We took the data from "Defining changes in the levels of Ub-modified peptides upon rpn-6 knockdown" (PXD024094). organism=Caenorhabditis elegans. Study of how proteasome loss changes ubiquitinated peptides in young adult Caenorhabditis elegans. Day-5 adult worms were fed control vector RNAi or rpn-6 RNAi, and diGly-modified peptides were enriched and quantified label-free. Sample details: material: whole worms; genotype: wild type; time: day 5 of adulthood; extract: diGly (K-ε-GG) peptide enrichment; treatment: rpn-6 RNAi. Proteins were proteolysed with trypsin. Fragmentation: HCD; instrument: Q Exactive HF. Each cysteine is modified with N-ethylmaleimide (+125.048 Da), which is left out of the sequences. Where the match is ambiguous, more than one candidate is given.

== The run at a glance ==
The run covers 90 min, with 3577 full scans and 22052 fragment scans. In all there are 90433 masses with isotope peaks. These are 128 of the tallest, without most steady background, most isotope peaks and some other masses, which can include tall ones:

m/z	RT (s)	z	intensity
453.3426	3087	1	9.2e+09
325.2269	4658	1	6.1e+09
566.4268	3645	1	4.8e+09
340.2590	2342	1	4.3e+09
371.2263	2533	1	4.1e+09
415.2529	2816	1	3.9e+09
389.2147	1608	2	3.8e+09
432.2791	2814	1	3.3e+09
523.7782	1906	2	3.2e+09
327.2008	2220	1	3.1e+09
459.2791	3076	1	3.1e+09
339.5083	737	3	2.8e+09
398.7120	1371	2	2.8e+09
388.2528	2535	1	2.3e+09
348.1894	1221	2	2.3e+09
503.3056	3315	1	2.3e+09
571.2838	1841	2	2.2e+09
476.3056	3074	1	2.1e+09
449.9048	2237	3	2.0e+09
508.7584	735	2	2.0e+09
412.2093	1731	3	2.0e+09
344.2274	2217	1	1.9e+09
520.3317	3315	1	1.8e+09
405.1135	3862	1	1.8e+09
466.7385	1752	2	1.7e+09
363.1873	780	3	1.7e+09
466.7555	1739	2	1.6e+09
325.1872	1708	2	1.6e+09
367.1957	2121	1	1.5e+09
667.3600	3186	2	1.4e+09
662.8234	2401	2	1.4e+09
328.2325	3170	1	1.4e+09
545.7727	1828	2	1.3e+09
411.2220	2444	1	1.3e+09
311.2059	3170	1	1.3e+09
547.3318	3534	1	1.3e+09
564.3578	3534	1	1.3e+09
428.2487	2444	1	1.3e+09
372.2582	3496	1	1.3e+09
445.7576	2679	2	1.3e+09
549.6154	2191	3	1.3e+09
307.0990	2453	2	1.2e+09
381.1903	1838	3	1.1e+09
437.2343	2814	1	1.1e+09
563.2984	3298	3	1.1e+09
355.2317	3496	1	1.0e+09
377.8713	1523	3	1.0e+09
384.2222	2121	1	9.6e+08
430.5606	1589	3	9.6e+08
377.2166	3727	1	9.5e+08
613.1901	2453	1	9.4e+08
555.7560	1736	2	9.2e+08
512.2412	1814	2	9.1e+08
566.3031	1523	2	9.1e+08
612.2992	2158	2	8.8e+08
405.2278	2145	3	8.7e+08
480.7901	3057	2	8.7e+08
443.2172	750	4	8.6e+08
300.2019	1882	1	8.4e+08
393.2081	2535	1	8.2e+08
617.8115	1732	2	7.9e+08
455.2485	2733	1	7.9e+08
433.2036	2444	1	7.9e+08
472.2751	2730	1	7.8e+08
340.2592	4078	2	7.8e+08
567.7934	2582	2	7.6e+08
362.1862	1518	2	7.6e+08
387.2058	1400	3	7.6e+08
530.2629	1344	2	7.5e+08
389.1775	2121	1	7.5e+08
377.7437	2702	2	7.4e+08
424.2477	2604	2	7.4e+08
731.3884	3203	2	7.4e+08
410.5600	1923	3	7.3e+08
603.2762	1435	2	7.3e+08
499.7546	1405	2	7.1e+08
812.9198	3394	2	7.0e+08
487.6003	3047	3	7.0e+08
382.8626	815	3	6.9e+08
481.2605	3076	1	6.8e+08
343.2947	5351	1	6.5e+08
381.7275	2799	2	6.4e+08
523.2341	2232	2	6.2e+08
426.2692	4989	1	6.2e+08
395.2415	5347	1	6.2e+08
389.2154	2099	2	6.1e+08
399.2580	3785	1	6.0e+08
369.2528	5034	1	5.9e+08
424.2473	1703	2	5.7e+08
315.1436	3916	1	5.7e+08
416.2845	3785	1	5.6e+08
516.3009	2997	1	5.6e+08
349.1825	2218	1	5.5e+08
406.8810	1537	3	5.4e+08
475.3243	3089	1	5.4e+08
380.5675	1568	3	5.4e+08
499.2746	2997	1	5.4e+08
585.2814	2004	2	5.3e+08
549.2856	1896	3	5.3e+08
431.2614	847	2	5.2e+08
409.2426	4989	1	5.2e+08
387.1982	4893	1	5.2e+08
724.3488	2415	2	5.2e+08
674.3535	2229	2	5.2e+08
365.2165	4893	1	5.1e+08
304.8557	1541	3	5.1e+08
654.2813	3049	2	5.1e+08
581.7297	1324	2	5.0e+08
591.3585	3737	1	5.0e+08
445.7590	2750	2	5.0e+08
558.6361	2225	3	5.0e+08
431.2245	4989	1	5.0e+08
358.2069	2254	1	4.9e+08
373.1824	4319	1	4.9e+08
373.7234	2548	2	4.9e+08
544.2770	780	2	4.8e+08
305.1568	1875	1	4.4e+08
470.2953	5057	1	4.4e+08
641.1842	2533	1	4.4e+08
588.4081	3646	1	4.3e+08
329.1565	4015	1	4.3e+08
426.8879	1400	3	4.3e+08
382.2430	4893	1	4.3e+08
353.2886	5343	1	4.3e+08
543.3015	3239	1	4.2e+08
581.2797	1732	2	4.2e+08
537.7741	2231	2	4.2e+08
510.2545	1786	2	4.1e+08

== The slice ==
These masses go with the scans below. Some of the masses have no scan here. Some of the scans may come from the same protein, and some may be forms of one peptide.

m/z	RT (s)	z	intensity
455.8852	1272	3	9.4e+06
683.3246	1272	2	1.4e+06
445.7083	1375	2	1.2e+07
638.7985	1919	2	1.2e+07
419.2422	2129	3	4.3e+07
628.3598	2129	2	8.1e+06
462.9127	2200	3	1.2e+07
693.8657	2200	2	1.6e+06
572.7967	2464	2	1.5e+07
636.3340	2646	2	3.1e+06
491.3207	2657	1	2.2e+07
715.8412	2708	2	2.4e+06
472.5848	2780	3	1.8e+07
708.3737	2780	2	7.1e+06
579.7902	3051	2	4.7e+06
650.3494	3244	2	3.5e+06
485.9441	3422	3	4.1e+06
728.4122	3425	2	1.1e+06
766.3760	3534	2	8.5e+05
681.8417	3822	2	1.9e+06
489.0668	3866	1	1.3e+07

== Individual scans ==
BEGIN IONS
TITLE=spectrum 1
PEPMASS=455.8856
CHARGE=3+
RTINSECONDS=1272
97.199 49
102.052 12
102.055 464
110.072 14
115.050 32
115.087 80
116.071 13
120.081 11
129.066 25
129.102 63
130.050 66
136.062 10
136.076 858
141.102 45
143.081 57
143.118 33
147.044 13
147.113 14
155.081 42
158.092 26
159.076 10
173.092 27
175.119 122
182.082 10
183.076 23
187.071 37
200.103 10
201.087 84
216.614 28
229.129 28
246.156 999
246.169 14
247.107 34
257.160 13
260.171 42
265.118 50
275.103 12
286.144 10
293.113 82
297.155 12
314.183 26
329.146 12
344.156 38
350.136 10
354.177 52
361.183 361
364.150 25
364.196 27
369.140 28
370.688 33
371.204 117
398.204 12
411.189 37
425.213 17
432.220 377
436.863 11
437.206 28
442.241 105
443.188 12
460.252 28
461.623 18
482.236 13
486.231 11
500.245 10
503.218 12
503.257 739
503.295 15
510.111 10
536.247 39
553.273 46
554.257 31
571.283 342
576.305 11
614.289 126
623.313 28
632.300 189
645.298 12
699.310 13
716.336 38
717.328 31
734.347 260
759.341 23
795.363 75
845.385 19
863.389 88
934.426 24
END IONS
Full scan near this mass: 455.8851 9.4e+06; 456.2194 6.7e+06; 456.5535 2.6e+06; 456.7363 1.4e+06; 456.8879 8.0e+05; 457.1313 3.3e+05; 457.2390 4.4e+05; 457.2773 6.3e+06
Proposed sequence: K[+114.0429]QAEYEAADAR 0.99
Fragment ions: {"102.055": "immonium E", "115.087": "int(AA-CO)", "136.076": "immonium Y", "143.081": "int(AA)", "158.092": "y(1)-NH3", "159.076": "int(AD-CO)", "173.092": "int(AE-CO)", "175.119": "y(1)", "183.076": "int(AE-H2O)", "187.071": "int(AD)", "200.103": "int(QA)", "201.087": "int(AE)", "216.614": "y(4) 2+", "229.129": "y(2)-NH3", "246.156": "y(2)", "265.118": "int(EY-CO)", "275.103": "int(EY-H2O)", "286.144": "b(4) 2+", "293.113": "int(EY)", "329.146": "int(QAE)", "344.156": "y(3)-NH3", "354.177": "b(2)-NH3", "361.183": "y(3)", "364.150": "int(AEY)", "371.204": "b(2)", "425.213": "b(3)-NH3", "432.220": "y(4)", "442.241": "b(3)", "486.231": "y(5)-NH3", "503.257": "y(5)", "553.273": "b(4)-H2O", "554.257": "b(4)-NH3", "571.283": "b(4)", "614.289": "y(6)-H2O", "632.300": "y(6)", "716.336": "b(5)-H2O", "734.347": "b(5)", "795.363": "y(7)", "845.385": "b(6)-H2O", "863.389": "b(6)", "934.426": "b(7)"}

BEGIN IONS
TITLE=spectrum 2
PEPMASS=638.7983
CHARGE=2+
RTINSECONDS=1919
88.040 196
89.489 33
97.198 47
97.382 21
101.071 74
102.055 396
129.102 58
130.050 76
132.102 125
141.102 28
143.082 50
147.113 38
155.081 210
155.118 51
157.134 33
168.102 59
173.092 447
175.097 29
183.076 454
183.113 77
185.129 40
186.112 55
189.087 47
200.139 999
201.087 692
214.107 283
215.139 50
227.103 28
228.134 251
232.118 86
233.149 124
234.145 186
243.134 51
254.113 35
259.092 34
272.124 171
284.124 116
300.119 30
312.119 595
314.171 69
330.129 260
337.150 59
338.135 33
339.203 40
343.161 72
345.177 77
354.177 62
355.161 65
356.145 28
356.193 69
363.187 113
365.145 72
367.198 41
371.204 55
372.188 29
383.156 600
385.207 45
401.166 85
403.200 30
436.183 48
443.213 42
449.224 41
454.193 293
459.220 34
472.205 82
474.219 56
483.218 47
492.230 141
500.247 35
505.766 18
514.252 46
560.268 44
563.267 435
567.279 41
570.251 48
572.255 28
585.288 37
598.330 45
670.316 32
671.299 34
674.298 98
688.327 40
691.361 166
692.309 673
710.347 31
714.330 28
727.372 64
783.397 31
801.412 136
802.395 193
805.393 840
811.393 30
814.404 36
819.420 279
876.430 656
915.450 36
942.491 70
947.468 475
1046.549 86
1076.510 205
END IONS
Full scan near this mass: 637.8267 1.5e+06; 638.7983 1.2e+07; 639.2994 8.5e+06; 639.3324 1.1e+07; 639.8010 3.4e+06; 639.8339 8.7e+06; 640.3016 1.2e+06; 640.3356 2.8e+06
Proposed sequence: EAEAALEAEESK 0.99
Fragment ions: {"102.055": "a(1)", "129.102": "y(1)-H2O", "143.082": "int(AA)", "147.113": "y(1)", "157.134": "int(AL-CO)", "173.092": "a(2)", "183.076": "b(2)-H2O", "185.129": "int(AL)", "201.087": "b(2)", "215.139": "int(LE-CO)", "234.145": "y(2)", "243.134": "int(LE)", "254.113": "int(AEA-H2O)", "259.092": "int(EE)", "272.124": "int(AEA)", "312.119": "b(3)-H2O", "314.171": "int(ALE)", "330.129": "b(3)", "343.161": "int(AEAA)", "345.177": "y(3)-H2O", "363.187": "y(3)", "383.156": "b(4)-H2O", "385.207": "int(EAAL)", "401.166": "b(4)", "403.200": "y(7) 2+", "443.213": "int(LEAE)", "454.193": "b(5)-H2O", "472.205": "b(5)", "474.219": "y(4)-H2O", "492.230": "y(4)", "563.267": "y(5)", "567.279": "b(6)-H2O", "585.288": "b(6)", "674.298": "y(6)-H2O", "692.309": "y(6)", "714.330": "b(7)", "805.393": "y(7)", "876.430": "y(8)", "947.468": "y(9)", "1076.510": "y(10)"}

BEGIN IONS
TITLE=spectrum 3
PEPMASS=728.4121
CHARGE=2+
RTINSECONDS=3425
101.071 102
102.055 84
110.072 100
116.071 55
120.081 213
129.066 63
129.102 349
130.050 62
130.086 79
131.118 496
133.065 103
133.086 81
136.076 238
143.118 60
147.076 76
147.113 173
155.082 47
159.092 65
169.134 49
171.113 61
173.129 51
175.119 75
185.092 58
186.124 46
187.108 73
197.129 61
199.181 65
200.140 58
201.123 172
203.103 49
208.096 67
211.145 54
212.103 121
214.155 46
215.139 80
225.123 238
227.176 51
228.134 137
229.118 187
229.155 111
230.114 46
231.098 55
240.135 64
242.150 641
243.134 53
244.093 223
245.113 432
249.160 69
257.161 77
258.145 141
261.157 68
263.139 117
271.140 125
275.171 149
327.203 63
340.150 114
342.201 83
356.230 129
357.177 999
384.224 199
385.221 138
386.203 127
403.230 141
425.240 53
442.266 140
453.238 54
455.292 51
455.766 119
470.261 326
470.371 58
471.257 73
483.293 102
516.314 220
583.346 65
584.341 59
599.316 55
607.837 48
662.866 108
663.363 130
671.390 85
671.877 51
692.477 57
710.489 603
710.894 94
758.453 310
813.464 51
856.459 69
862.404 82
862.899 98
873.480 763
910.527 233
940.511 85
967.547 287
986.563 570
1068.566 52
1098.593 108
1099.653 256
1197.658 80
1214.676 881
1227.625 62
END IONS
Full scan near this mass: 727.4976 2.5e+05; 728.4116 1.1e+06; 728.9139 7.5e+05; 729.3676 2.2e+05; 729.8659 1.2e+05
Proposed sequence: LQDLIDK[+114.0429]LQQK 0.99
Fragment ions: {"101.071": "immonium Q", "129.102": "y(1)-H2O", "130.086": "y(1)-NH3", "147.113": "y(1)", "199.181": "int(LI-CO)", "201.123": "int(DL-CO)", "214.155": "a(2)", "225.123": "b(2)-NH3", "227.176": "int(LI)", "229.118": "int(DL)", "242.150": "b(2)", "244.093": "int(QD)", "257.161": "y(2)-H2O", "258.145": "y(2)-NH3", "275.171": "y(2)", "340.150": "b(3)-NH3", "342.201": "int(DLI)", "356.230": "int(K[+114.0429]L)", "357.177": "b(3)", "385.221": "y(3)-H2O", "386.203": "y(3)-NH3", "403.230": "y(3)", "442.266": "a(4)", "453.238": "b(4)-NH3", "470.261": "b(4)", "471.257": "int(IDK[+114.0429])", "516.314": "y(4)", "583.346": "b(5)", "584.341": "int(LIDK[+114.0429])", "599.316": "int(DK[+114.0429]LQ)", "607.837": "y(9) 2+", "662.866": "y(10)-H2O 2+", "663.363": "y(10)-NH3 2+", "671.877": "y(10) 2+", "758.453": "y(5)", "856.459": "y(6)-NH3", "873.480": "y(6)", "940.511": "b(7)", "986.563": "y(7)", "1099.653": "y(8)", "1197.658": "y(9)-NH3", "1214.676": "y(9)"}

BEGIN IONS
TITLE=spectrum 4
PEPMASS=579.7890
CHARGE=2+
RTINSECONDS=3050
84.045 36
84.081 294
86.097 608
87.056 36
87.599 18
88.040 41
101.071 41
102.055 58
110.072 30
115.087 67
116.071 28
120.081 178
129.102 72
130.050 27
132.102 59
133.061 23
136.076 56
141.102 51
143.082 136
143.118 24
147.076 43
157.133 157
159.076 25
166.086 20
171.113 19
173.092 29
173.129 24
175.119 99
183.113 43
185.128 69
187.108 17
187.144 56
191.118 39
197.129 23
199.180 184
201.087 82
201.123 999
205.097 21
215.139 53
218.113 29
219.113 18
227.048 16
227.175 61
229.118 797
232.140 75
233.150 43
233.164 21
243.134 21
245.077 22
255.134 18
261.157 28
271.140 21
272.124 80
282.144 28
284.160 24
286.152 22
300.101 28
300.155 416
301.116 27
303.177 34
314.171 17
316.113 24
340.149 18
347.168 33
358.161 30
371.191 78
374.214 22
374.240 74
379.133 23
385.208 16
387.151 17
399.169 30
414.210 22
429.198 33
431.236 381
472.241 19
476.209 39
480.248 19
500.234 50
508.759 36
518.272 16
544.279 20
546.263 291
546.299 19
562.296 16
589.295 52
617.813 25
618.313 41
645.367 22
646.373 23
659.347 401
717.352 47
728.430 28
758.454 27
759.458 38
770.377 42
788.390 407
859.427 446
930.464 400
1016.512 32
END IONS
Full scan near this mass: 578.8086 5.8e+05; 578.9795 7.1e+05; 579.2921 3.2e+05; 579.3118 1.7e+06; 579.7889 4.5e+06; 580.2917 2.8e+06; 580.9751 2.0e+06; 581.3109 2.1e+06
Proposed sequence: DLAAELDGAQR 0.99
Fragment ions: {"84.045": "immonium E-H2O", "86.097": "immonium L/I", "88.040": "a(1)", "101.071": "immonium Q", "102.055": "immonium E", "115.087": "int(AA-CO)", "143.082": "int(AA)", "157.133": "int(LA-CO)", "173.092": "int(AE-CO)", "175.119": "y(1)", "185.128": "int(LA)", "201.087": "int(AE)", "201.123": "a(2)", "215.139": "int(EL-CO)", "229.118": "b(2)", "243.134": "int(EL)", "272.124": "int(AAE)", "282.144": "b(3)-H2O", "286.152": "y(2)-NH3", "300.155": "b(3)", "303.177": "y(2)", "314.171": "int(AEL)", "340.149": "int(ELD-H2O)", "358.161": "int(ELD)", "371.191": "b(4)", "374.214": "y(3)", "385.208": "int(LAAE)", "414.210": "y(4)-NH3", "429.198": "int(AELD)", "431.236": "y(4)", "472.241": "a(5)", "500.234": "b(5)", "546.263": "y(5)", "659.347": "y(6)", "770.377": "y(7)-H2O", "788.390": "y(7)", "859.427": "y(8)", "930.464": "y(9)"}

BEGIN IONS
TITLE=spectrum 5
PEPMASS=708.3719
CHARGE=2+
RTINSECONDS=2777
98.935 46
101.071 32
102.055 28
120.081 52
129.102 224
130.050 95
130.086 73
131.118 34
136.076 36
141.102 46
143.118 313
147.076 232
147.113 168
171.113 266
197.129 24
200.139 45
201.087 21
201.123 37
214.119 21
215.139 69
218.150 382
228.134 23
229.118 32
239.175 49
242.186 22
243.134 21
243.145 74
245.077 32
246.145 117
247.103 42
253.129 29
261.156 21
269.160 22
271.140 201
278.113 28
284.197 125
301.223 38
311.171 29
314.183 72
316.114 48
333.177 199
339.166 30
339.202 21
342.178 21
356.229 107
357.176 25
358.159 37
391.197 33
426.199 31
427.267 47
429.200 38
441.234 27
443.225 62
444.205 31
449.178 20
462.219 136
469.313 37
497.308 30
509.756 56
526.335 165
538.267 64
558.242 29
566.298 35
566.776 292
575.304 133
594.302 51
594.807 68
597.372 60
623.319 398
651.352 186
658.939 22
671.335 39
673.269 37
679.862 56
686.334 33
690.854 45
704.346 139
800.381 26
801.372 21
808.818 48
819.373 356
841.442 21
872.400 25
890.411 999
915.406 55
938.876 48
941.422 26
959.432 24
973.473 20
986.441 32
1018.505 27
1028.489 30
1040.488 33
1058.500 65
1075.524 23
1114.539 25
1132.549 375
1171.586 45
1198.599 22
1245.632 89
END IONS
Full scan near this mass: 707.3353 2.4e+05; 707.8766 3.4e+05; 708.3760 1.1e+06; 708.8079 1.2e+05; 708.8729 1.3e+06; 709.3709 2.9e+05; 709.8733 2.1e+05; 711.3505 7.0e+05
Proposed sequence: GLLK[+114.0429]ADELEDAK 0.99
Fragment ions: {"102.055": "immonium E", "129.102": "y(1)-H2O", "130.086": "y(1)-NH3", "143.118": "a(2)", "147.113": "y(1)", "171.113": "b(2)", "200.139": "y(2)-H2O", "201.123": "y(2)-NH3", "215.139": "int(EL-CO)", "218.150": "y(2)", "243.134": "int(EL)", "245.077": "int(DE)", "284.197": "b(3)", "314.183": "int(K[+114.0429]A)", "316.114": "int(ADE)", "333.177": "y(3)", "356.229": "int(LK[+114.0429])", "358.159": "int(DEL)", "427.267": "int(LK[+114.0429]A)", "429.200": "int(ADEL)", "444.205": "y(4)-H2O", "462.219": "y(4)", "469.313": "int(LLK[+114.0429])", "526.335": "b(4)", "566.776": "y(9) 2+", "575.304": "y(5)", "597.372": "b(5)", "623.319": "y(10) 2+", "679.862": "y(11) 2+", "686.334": "y(6)-H2O", "704.346": "y(6)", "819.373": "y(7)", "841.442": "b(7)", "872.400": "y(8)-H2O", "890.411": "y(8)", "1114.539": "y(9)-H2O", "1132.549": "y(9)", "1198.599": "b(10)", "1245.632": "y(10)"}

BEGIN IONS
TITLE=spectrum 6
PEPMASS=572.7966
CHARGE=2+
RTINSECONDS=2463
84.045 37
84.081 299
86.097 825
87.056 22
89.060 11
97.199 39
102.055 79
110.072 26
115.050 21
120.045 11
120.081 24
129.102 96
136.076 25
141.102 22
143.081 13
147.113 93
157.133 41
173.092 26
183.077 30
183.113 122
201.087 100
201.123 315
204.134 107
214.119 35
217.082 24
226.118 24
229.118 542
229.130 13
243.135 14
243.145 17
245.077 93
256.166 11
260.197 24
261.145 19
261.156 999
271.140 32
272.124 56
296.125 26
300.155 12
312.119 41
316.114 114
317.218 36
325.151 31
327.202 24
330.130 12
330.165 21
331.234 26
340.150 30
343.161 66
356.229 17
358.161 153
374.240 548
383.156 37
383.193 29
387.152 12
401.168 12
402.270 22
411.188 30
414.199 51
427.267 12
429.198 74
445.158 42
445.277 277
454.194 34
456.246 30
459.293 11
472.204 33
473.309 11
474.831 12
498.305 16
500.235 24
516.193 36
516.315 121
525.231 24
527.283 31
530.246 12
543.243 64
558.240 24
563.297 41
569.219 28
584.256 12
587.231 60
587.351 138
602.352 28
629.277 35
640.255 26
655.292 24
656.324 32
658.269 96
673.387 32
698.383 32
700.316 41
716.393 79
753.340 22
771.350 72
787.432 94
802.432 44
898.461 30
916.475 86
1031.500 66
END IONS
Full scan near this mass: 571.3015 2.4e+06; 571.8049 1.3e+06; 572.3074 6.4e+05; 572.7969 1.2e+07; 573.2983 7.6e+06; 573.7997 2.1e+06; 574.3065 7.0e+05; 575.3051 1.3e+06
Proposed sequence: LDEAEAAALKGG 0.99
Fragment ions: {"84.045": "immonium E-H2O", "84.081": "immonium K-NH3", "86.097": "immonium L/I", "102.055": "immonium E", "115.050": "y(2)-H2O", "143.081": "int(AA)", "173.092": "int(EA-CO)", "183.077": "int(EA-H2O)", "201.087": "int(EA)", "201.123": "a(2)", "214.119": "int(AAA)", "217.082": "int(DE-CO)", "229.118": "b(2)", "243.145": "y(3)-H2O", "245.077": "int(DE)", "256.166": "int(AAL)", "261.156": "y(3)", "272.124": "int(AEA)", "312.119": "int(EAE-H2O)", "316.114": "int(DEA)", "327.202": "int(AAAL)", "330.130": "int(EAE)", "330.165": "a(3)", "340.150": "b(3)-H2O", "343.161": "int(AEAA)", "356.229": "y(4)-H2O", "358.161": "b(3)", "374.240": "y(4)", "401.168": "int(EAEA)", "411.188": "b(4)-H2O", "429.198": "b(4)", "445.158": "int(DEAE)", "445.277": "y(5)", "516.315": "y(6)", "530.246": "a(5)", "558.240": "b(5)", "587.351": "y(7)", "629.277": "b(6)", "698.383": "y(8)-H2O", "700.316": "b(7)", "716.393": "y(8)", "753.340": "b(8)-H2O", "771.350": "b(8)", "787.432": "y(9)", "898.461": "y(10)-H2O", "916.475": "y(10)", "1031.500": "y(11)"}

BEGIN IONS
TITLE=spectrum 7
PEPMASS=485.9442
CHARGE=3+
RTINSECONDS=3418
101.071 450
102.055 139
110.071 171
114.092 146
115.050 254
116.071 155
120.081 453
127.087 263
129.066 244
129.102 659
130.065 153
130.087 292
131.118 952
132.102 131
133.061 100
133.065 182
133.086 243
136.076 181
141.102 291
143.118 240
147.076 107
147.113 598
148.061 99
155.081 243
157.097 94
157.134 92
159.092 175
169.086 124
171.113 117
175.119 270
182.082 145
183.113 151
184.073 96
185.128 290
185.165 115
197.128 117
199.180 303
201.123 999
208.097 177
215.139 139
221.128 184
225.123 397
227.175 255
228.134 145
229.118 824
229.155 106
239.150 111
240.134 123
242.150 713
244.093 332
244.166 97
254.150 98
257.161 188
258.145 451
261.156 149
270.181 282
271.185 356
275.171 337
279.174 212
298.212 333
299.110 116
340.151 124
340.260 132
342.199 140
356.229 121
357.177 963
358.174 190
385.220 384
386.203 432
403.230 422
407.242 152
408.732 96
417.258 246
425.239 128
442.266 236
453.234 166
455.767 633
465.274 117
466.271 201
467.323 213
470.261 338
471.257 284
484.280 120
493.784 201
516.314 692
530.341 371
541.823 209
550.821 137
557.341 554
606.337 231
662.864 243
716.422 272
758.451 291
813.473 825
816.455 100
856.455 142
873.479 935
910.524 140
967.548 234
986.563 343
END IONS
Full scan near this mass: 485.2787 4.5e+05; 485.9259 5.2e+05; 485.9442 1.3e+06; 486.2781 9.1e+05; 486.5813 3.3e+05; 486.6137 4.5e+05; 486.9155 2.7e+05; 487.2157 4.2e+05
The same neutral mass as scan 3, in a different charge state and at about the same time. Shared peaks include that scan's b(4), y(1), y(2), y(3), y(4), y(5), y(6) and y(7).
Proposed sequence: LQDLIDK[+114.0429]LQQK 0.99
Fragment ions: {"101.071": "immonium Q", "129.102": "y(1)-H2O", "130.087": "y(1)-NH3", "147.113": "y(1)", "225.123": "b(2)-NH3", "242.150": "b(2)", "257.161": "y(2)-H2O", "258.145": "y(2)-NH3", "275.171": "y(2)", "340.151": "b(3)-NH3", "357.177": "b(3)", "385.220": "y(3)-H2O", "386.203": "y(3)-NH3", "403.230": "y(3)", "442.266": "a(4)", "453.234": "b(4)-NH3", "470.261": "b(4)", "471.257": "int(IDK[+114.0429])", "493.784": "y(7) 2+", "516.314": "y(4)", "662.864": "y(10)-H2O 2+", "758.451": "y(5)", "856.455": "y(6)-NH3", "873.479": "y(6)", "986.563": "y(7)"}

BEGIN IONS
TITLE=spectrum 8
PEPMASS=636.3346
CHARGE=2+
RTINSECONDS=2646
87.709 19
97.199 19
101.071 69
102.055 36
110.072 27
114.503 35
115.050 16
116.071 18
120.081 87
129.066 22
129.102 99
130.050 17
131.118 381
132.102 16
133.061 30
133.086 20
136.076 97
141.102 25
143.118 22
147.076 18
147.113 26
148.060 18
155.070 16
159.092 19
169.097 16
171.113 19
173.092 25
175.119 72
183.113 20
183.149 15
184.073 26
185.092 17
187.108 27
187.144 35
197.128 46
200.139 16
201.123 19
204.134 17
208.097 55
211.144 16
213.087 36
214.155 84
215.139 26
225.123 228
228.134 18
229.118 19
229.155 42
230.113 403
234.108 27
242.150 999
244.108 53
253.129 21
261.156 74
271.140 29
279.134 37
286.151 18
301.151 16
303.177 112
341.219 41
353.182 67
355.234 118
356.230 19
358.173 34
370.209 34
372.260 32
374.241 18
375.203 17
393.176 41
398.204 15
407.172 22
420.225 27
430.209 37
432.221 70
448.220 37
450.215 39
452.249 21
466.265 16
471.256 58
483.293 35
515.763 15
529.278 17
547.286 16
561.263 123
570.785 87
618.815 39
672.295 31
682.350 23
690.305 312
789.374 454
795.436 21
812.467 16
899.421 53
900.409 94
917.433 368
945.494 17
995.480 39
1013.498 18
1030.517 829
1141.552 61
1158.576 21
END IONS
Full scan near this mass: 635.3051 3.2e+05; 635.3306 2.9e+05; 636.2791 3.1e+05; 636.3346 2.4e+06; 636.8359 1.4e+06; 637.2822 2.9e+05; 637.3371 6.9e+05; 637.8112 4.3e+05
Proposed sequence: LQLQVEEEQR 0.99
Fragment ions: {"101.071": "immonium Q", "102.055": "immonium E", "175.119": "y(1)", "200.139": "int(QV-CO)", "201.123": "int(VE-CO)", "214.155": "a(2)", "225.123": "b(2)-NH3", "228.134": "int(QV)", "229.118": "int(VE)", "242.150": "b(2)", "286.151": "y(2)-NH3", "303.177": "y(2)", "341.219": "int(LQV)", "355.234": "b(3)", "370.209": "int(QLQ)", "432.221": "y(3)", "450.215": "y(7)-H2O 2+", "466.265": "b(4)-NH3", "483.293": "b(4)", "515.763": "y(8) 2+", "561.263": "y(4)", "570.785": "y(9)-H2O 2+", "672.295": "y(5)-H2O", "690.305": "y(5)", "789.374": "y(6)", "899.421": "y(7)-H2O", "900.409": "y(7)-NH3", "917.433": "y(7)", "1013.498": "y(8)-NH3", "1030.517": "y(8)", "1141.552": "y(9)-NH3", "1158.576": "y(9)"}

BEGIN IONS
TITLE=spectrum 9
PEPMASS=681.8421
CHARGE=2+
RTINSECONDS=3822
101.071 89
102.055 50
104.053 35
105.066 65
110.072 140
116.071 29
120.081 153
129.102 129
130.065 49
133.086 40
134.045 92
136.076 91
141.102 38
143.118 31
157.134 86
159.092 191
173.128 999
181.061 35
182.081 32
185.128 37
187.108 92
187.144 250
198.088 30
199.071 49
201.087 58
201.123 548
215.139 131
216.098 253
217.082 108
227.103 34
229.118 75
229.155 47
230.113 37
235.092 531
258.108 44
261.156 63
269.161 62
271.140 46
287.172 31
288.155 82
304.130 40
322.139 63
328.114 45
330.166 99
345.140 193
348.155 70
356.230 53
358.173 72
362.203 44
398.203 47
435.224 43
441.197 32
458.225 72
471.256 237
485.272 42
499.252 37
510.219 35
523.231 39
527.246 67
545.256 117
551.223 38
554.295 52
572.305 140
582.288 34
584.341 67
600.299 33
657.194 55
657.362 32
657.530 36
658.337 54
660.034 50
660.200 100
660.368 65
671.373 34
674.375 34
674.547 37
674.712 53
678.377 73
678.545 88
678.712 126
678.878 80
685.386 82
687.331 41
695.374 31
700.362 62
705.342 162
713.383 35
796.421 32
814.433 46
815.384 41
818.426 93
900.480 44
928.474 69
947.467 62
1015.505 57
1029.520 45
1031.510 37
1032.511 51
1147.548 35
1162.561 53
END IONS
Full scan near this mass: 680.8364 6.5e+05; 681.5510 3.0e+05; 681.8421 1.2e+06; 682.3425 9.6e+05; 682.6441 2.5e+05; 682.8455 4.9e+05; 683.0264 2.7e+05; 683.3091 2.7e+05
Proposed sequence: SLSQEIK[+114.0429]DLTD 0.99
Fragment ions: {"101.071": "immonium Q", "102.055": "immonium E", "134.045": "y(1)", "173.128": "a(2)", "201.123": "b(2)", "217.082": "y(2)-H2O", "235.092": "y(2)", "288.155": "b(3)", "330.166": "y(3)-H2O", "345.140": "int(SQE)", "398.203": "b(4)-H2O", "458.225": "int(LSQE)", "471.256": "int(IK[+114.0429]D)", "485.272": "int(EIK[+114.0429])", "499.252": "b(8)-H2O 2+", "527.246": "b(5)-H2O", "545.256": "b(5)", "572.305": "int(K[+114.0429]DLT)", "584.341": "int(IK[+114.0429]DL)", "600.299": "int(EIK[+114.0429]D)", "658.337": "b(6)", "687.331": "y(5)-H2O", "705.342": "y(5)", "818.426": "y(6)", "900.480": "b(7)", "947.467": "y(7)", "1015.505": "b(8)", "1162.561": "y(9)"}

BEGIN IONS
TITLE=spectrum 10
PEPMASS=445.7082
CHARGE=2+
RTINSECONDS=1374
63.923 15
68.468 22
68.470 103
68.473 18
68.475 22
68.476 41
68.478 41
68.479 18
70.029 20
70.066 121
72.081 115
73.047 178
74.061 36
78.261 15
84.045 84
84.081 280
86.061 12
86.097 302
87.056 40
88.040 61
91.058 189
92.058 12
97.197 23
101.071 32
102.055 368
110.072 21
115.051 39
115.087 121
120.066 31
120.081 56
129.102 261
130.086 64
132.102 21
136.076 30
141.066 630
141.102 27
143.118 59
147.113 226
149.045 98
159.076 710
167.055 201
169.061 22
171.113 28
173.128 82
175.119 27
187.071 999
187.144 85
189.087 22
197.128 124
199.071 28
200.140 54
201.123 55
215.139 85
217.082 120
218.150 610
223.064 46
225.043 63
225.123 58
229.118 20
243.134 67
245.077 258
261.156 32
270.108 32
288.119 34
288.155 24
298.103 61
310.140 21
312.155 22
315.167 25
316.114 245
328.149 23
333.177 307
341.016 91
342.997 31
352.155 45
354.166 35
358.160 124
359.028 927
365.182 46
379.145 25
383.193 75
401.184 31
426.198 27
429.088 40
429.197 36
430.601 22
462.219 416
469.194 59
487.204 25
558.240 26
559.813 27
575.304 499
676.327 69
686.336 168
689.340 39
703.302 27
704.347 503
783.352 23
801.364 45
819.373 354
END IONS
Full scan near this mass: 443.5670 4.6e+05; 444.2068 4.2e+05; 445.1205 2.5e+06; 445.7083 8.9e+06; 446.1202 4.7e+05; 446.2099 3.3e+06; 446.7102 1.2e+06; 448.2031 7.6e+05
Relative to scan 5, the neutral mass is about 525.33 Da lighter. Recurring here: scan 5's y(1), y(2), y(3), y(4), y(5), y(6) and y(7). Moved by the same mass: that scan's b(7) to 316.114 (b(3) here).
Proposed sequence: ADELEDAK 0.99
Fragment ions: {"84.045": "immonium E-H2O", "84.081": "immonium K-NH3", "86.097": "immonium L/I", "88.040": "immonium D", "102.055": "immonium E", "129.102": "y(1)-H2O", "130.086": "y(1)-NH3", "147.113": "y(1)", "159.076": "a(2)", "169.061": "b(2)-H2O", "187.071": "b(2)", "200.140": "y(2)-H2O", "201.123": "y(2)-NH3", "215.139": "int(EL-CO)", "217.082": "int(DE-CO)", "218.150": "y(2)", "225.123": "int(EL-H2O)", "243.134": "int(EL)", "245.077": "int(DE)", "288.119": "a(3)", "288.155": "y(5) 2+", "298.103": "b(3)-H2O", "315.167": "y(3)-H2O", "316.114": "b(3)", "333.177": "y(3)", "358.160": "int(DEL)", "401.184": "y(7)-H2O 2+", "429.197": "b(4)", "462.219": "y(4)", "487.204": "int(DELE)", "558.240": "b(5)", "575.304": "y(5)", "686.336": "y(6)-H2O", "704.347": "y(6)", "801.364": "y(7)-H2O", "819.373": "y(7)"}

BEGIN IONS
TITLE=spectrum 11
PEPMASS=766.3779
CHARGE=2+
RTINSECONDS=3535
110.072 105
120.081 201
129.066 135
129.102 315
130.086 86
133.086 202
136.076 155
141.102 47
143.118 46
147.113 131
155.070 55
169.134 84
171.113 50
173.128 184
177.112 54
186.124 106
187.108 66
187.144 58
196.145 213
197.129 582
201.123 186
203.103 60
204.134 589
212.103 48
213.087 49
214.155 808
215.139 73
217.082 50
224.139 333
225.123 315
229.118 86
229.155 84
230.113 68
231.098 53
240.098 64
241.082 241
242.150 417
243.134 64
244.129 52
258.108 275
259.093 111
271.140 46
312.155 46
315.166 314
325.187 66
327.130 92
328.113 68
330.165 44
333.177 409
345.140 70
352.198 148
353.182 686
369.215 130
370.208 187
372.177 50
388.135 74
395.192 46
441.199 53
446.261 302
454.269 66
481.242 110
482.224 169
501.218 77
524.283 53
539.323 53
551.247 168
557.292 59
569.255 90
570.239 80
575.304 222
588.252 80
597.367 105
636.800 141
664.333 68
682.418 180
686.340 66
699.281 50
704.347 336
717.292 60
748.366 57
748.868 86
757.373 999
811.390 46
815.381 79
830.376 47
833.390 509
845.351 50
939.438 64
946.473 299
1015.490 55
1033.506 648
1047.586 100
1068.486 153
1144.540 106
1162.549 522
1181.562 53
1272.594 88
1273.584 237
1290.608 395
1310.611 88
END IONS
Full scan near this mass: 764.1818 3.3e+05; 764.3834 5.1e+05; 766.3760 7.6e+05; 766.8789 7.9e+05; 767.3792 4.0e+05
Proposed sequence: QLQESLEEEIEGK 0.99
Fragment ions: {"129.102": "y(1)-H2O", "130.086": "y(1)-NH3", "147.113": "y(1)", "173.128": "int(SL-CO)", "186.124": "y(2)-H2O", "187.108": "y(2)-NH3", "201.123": "int(SL)", "204.134": "y(2)", "214.155": "a(2)", "215.139": "int(LE-CO)", "217.082": "int(ES)", "224.139": "b(2)-H2O", "225.123": "b(2)-NH3", "230.113": "int(QE-CO)", "231.098": "int(EE-CO)", "240.098": "int(QE-H2O)", "241.082": "int(EE-H2O)", "242.150": "b(2)", "243.134": "int(LE)", "258.108": "int(QE)", "259.093": "int(EE)", "312.155": "int(ESL-H2O)", "315.166": "y(3)-H2O", "327.130": "int(QES-H2O)", "330.165": "int(ESL)", "333.177": "y(3)", "345.140": "int(QES)", "352.198": "b(3)-H2O", "353.182": "b(3)-NH3", "370.208": "b(3)", "372.177": "int(LEE)", "388.135": "int(EEE)", "446.261": "y(4)", "481.242": "b(4)-H2O", "482.224": "b(4)-NH3", "501.218": "int(LEEE)", "557.292": "y(5)-H2O", "569.255": "b(5)-NH3", "575.304": "y(5)", "636.800": "y(11)-H2O 2+", "686.340": "y(6)-H2O", "704.347": "y(6)", "757.373": "parent-H2O 2+", "811.390": "b(7)-NH3", "815.381": "y(7)-H2O", "833.390": "y(7)", "939.438": "b(8)-H2O", "946.473": "y(8)", "1015.490": "y(9)-H2O", "1033.506": "y(9)", "1068.486": "b(9)-H2O", "1144.540": "y(10)-H2O", "1162.549": "y(10)", "1181.562": "b(10)-H2O", "1272.594": "y(11)-H2O", "1273.584": "y(11)-NH3", "1290.608": "y(11)", "1310.611": "b(11)-H2O"}

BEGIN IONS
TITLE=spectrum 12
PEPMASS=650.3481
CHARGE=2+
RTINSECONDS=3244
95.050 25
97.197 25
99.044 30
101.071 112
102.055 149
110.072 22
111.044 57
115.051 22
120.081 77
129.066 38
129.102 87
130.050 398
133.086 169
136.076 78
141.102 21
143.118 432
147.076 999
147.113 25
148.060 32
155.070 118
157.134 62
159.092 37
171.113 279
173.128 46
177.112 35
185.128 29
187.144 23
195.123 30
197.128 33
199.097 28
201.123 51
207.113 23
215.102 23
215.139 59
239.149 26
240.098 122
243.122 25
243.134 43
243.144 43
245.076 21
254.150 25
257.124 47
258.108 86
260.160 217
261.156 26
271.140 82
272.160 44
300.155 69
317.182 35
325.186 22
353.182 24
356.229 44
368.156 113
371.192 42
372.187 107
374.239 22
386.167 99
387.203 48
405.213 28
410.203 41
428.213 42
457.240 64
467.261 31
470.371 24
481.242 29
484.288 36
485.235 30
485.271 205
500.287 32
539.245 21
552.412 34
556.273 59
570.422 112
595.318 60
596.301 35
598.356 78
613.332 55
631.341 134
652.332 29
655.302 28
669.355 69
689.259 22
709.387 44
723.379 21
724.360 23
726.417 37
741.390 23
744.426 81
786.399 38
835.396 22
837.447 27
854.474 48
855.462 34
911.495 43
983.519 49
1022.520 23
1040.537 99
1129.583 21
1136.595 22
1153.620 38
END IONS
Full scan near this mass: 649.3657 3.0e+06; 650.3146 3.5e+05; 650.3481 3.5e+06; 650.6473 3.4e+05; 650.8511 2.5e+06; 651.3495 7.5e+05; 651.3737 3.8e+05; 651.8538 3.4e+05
Proposed sequence: GLEQQLK[+114.0429]EIQ 0.99
Fragment ions: {"101.071": "immonium Q", "102.055": "immonium E", "129.066": "y(1)-H2O", "130.050": "y(1)-NH3", "143.118": "a(2)", "147.076": "y(1)", "171.113": "b(2)", "240.098": "int(EQ-H2O)", "243.134": "y(2)-NH3", "257.124": "int(QQ)", "258.108": "int(EQ)", "260.160": "y(2)", "272.160": "a(3)", "300.155": "b(3)", "356.229": "int(LK[+114.0429])", "368.156": "int(EQQ-H2O)", "371.192": "y(3)-H2O", "372.187": "int(K[+114.0429]E)", "386.167": "int(EQQ)", "410.203": "b(4)-H2O", "428.213": "b(4)", "467.261": "int(LK[+114.0429]E-H2O)", "484.288": "int(QLK[+114.0429])", "485.271": "int(LK[+114.0429]E)", "539.245": "b(5)-NH3", "556.273": "b(5)", "598.356": "int(LK[+114.0429]EI)", "613.332": "y(4)-H2O", "631.341": "y(4)", "652.332": "b(6)-NH3", "669.355": "b(6)", "726.417": "y(5)-H2O", "744.426": "y(5)", "854.474": "y(6)-H2O", "855.462": "y(6)-NH3", "911.495": "b(7)", "983.519": "y(7)-NH3", "1022.520": "b(8)-H2O", "1040.537": "b(8)", "1129.583": "y(8)", "1136.595": "b(9)-NH3", "1153.620": "b(9)"}

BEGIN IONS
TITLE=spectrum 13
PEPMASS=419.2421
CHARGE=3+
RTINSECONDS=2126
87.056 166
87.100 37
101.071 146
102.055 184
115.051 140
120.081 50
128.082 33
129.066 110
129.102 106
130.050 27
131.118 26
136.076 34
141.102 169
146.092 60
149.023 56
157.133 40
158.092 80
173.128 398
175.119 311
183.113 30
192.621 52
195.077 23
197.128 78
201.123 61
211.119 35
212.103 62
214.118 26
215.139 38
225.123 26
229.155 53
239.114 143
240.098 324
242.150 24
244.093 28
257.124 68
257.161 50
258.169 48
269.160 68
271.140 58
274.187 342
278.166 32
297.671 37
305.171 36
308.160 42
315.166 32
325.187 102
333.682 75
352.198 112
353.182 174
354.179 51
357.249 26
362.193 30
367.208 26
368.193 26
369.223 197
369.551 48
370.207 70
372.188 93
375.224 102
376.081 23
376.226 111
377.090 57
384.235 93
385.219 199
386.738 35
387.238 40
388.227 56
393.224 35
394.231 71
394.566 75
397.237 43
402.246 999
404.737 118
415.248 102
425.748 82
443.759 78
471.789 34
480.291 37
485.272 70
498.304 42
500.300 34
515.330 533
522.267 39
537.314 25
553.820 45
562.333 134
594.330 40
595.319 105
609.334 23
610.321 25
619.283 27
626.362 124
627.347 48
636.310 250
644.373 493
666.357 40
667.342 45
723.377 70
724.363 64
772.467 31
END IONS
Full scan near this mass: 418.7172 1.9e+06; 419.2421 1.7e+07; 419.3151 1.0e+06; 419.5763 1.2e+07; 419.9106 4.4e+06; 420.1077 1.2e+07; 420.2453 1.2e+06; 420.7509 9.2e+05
Proposed sequence: QQLK[+114.0429]EIQVR 0.99
Fragment ions: {"101.071": "a(1)", "102.055": "immonium E", "158.092": "y(1)-NH3", "175.119": "y(1)", "239.114": "b(2)-H2O", "240.098": "b(2)-NH3", "242.150": "int(QL)", "257.124": "b(2)", "257.161": "y(2)-NH3", "258.169": "y(4) 2+", "274.187": "y(2)", "297.671": "b(4)-H2O 2+", "352.198": "b(3)-H2O", "353.182": "b(3)-NH3", "354.179": "int(K[+114.0429]E-H2O)", "362.193": "b(5)-H2O 2+", "370.207": "b(3)", "372.188": "int(K[+114.0429]E)", "384.235": "y(3)-H2O", "385.219": "y(3)-NH3", "402.246": "y(3)", "443.759": "y(6) 2+", "485.272": "int(LK[+114.0429]E)", "498.304": "y(4)-NH3", "500.300": "y(7) 2+", "515.330": "y(4)", "594.330": "b(4)-H2O", "595.319": "b(4)-NH3", "626.362": "y(5)-H2O", "627.347": "y(5)-NH3", "644.373": "y(5)", "723.377": "b(5)-H2O", "724.363": "b(5)-NH3"}

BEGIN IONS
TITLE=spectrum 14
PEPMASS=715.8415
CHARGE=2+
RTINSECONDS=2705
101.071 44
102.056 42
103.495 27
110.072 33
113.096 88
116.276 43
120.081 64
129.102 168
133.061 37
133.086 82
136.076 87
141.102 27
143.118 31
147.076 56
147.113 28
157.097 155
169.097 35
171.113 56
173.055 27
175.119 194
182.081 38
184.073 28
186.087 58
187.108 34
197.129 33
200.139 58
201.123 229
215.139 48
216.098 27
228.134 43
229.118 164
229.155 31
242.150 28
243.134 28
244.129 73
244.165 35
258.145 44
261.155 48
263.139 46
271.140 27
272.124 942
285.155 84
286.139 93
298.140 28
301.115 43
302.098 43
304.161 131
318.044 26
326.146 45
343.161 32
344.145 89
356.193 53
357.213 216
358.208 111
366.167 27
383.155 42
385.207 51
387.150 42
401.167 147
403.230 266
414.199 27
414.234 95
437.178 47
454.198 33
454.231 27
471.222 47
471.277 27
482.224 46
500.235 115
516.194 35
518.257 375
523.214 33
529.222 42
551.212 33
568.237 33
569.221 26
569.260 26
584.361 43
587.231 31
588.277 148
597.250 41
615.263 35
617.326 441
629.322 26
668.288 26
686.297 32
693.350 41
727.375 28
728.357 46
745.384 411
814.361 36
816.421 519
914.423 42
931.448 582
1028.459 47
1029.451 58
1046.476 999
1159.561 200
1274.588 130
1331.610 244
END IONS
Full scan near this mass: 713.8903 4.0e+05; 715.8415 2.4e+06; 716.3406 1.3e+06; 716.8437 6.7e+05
Proposed sequence: VGDLDDAQVDVER 0.99
Fragment ions: {"101.071": "immonium Q", "102.056": "immonium E", "129.102": "a(2)", "157.097": "b(2)", "173.055": "int(GD)", "175.119": "y(1)", "200.139": "int(QV-CO)", "201.123": "int(DL-CO)", "228.134": "int(QV)", "229.118": "int(DL)", "244.129": "a(3)", "272.124": "b(3)", "286.139": "int(GDL)", "302.098": "int(DDA)", "304.161": "y(2)", "343.161": "int(QVD)", "344.145": "int(DLD)", "357.213": "a(4)", "385.207": "b(4)", "401.167": "int(GDLD)", "403.230": "y(3)", "414.199": "int(DAQV)", "482.224": "b(5)-H2O", "500.235": "b(5)", "518.257": "y(4)", "597.250": "b(6)-H2O", "615.263": "b(6)", "617.326": "y(5)", "668.288": "b(7)-H2O", "686.297": "b(7)", "727.375": "y(6)-H2O", "728.357": "y(6)-NH3", "745.384": "y(6)", "814.361": "b(8)", "816.421": "y(7)", "914.423": "y(8)-NH3", "931.448": "y(8)", "1028.459": "b(10)", "1029.451": "y(9)-NH3", "1046.476": "y(9)", "1159.561": "y(10)", "1274.588": "y(11)", "1331.610": "y(12)"}

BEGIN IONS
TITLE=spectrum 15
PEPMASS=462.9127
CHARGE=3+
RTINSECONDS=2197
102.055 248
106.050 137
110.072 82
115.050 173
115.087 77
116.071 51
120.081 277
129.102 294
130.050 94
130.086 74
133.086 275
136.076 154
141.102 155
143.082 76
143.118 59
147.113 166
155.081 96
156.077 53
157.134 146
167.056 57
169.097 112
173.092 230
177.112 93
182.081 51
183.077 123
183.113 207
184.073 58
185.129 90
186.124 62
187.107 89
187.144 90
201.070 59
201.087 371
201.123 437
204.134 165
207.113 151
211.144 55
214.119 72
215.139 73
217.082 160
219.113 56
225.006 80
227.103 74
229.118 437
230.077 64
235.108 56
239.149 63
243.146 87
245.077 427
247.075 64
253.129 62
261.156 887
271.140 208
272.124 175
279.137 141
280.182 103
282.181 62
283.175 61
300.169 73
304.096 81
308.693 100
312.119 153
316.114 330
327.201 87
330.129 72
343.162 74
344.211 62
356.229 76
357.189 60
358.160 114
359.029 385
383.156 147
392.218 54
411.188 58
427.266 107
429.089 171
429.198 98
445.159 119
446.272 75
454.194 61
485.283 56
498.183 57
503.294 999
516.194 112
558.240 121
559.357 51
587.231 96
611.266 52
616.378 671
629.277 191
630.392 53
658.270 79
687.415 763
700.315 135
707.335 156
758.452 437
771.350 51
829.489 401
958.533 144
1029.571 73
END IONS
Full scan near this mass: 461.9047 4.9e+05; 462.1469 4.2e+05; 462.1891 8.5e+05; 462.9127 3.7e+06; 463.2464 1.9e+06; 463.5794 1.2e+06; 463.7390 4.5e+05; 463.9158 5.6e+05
Relative to scan 6, this peptide measures about 242.14 Da heavier. The peaks in common include that scan's b(2), b(3), b(4), b(5), b(6), b(7) and b(8). Moved by the same mass: scan 6's y(3) to 503.294 (y(4) here), y(4) to 616.378 (y(5) here), y(5) to 687.415 (y(6) here), y(6) to 758.452 (y(7) here), y(7) to 829.489 (y(8) here).
Proposed sequence: LDEAEAAALK[+114.0429]GGK 0.99
Fragment ions: {"102.055": "immonium E", "115.050": "int(GG)", "115.087": "int(AA-CO)", "129.102": "y(1)-H2O", "130.086": "y(1)-NH3", "143.082": "int(AA)", "147.113": "y(1)", "157.134": "int(AL-CO)", "173.092": "int(EA-CO)", "183.077": "int(EA-H2O)", "185.129": "int(AL)", "186.124": "y(2)-H2O", "187.107": "y(2)-NH3", "201.087": "int(EA)", "201.123": "a(2)", "204.134": "y(2)", "214.119": "int(AAA)", "217.082": "int(DE-CO)", "229.118": "b(2)", "243.146": "y(3)-H2O", "245.077": "int(DE)", "261.156": "y(3)", "272.124": "int(AEA)", "300.169": "int(K[+114.0429]G)", "308.693": "y(5) 2+", "312.119": "int(EAE-H2O)", "316.114": "int(DEA)", "327.201": "int(AAAL)", "330.129": "int(EAE)", "343.162": "int(AEAA)", "344.211": "y(6) 2+", "356.229": "int(LK[+114.0429])", "357.189": "int(K[+114.0429]GG)", "358.160": "b(3)", "411.188": "b(4)-H2O", "427.266": "int(ALK[+114.0429])", "429.198": "b(4)", "445.159": "int(DEAE)", "485.283": "y(4)-H2O", "503.294": "y(4)", "558.240": "b(5)", "611.266": "b(6)-H2O", "616.378": "y(5)", "629.277": "b(6)", "687.415": "y(6)", "700.315": "b(7)", "758.452": "y(7)", "771.350": "b(8)", "829.489": "y(8)", "958.533": "y(9)", "1029.571": "y(10)"}

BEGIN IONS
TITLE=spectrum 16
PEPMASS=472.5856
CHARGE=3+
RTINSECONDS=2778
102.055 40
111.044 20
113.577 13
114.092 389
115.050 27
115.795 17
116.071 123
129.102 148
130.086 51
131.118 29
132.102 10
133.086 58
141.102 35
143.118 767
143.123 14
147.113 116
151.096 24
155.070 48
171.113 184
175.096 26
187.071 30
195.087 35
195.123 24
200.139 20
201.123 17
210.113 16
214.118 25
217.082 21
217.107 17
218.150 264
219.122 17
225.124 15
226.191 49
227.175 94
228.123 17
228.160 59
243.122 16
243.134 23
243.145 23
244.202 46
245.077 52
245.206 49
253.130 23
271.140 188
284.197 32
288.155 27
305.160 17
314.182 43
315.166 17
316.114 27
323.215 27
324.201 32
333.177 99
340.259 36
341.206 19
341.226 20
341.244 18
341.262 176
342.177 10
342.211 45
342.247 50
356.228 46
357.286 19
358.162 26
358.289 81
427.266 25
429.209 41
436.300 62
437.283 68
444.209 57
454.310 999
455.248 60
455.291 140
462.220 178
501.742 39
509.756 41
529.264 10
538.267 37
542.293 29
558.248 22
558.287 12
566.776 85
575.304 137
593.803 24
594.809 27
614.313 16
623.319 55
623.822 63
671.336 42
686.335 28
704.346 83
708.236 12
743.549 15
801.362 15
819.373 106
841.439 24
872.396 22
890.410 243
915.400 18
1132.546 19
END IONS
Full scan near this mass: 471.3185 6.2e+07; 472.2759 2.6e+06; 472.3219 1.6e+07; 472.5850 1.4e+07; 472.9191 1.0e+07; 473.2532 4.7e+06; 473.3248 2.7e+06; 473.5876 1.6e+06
The same neutral mass as scan 5, in a different charge state and at about the same time. Recurring here: scan 5's y(4), y(5), y(6), y(7), y(8), y(9), y(9) 2+ and y(10) 2+.
Proposed sequence: GLLK[+114.0429]ADELEDAK 0.99
Fragment ions: {"102.055": "immonium E", "129.102": "y(1)-H2O", "130.086": "y(1)-NH3", "143.118": "a(2)", "147.113": "y(1)", "171.113": "b(2)", "200.139": "y(2)-H2O", "201.123": "y(2)-NH3", "218.150": "y(2)", "284.197": "b(3)", "288.155": "y(5) 2+", "315.166": "y(3)-H2O", "316.114": "int(ADE)", "333.177": "y(3)", "358.162": "int(DEL)", "427.266": "int(LK[+114.0429]A)", "429.209": "int(K[+114.0429]AD)", "444.209": "y(4)-H2O", "462.220": "y(4)", "542.293": "b(9) 2+", "558.248": "int(K[+114.0429]ADE)", "566.776": "y(9) 2+", "575.304": "y(5)", "614.313": "y(10)-H2O 2+", "623.319": "y(10) 2+", "623.822": "y(10) 2+ isotope", "686.335": "y(6)-H2O", "704.346": "y(6)", "801.362": "y(7)-H2O", "819.373": "y(7)", "841.439": "b(7)", "872.396": "y(8)-H2O", "890.410": "y(8)", "1132.546": "y(9)"}

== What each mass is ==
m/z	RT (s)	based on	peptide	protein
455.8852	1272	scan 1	K[+114.0429]QAEYEAADAR	unc-54
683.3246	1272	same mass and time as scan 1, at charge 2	K[+114.0429]QAEYEAADAR	unc-54
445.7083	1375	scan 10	ADELEDAK	unc-54
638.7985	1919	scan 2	EAEAALEAEESK	unc-54 (or a close relative)
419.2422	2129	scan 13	QQLK[+114.0429]EIQVR	unc-54
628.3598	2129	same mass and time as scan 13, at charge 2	QQLK[+114.0429]EIQVR	unc-54
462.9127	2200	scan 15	LDEAEAAALK[+114.0429]GGK	unc-54
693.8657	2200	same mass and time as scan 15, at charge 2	LDEAEAAALK[+114.0429]GGK	unc-54
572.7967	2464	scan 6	LDEAEAAALKGG	unc-54
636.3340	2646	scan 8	LQLQVEEEQR	unc-54
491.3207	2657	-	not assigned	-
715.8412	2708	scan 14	VGDLDDAQVDVER	unc-54
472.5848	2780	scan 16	GLLK[+114.0429]ADELEDAK	unc-54
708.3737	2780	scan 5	GLLK[+114.0429]ADELEDAK	unc-54
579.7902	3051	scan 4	DLAAELDGAQR	unc-54
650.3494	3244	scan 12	GLEQQLK[+114.0429]EIQ	unc-54
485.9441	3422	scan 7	LQDLIDK[+114.0429]LQQK	unc-54
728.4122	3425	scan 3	LQDLIDK[+114.0429]LQQK	unc-54
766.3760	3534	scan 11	QLQESLEEEIEGK	unc-54
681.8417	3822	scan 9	SLSQEIK[+114.0429]DLTD	unc-54
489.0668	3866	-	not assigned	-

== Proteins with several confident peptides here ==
- Scans 1, 2, 3, 4, 5, 6, 7, 8, 9, 10, 11, 12, 13, 14, 15 and 16: 14 peptides of Myosin-4 (unc-54, P02566). These scans cover residues 1351-1363, 1388-1399, 1431-1443, 1471-1481, 1513-1523, 1555-1566, 1662-1671, 1709-1719, 1794-1818 and 1873-1883 of its 1963 residues. 1 of the peptides could also come from a close relative.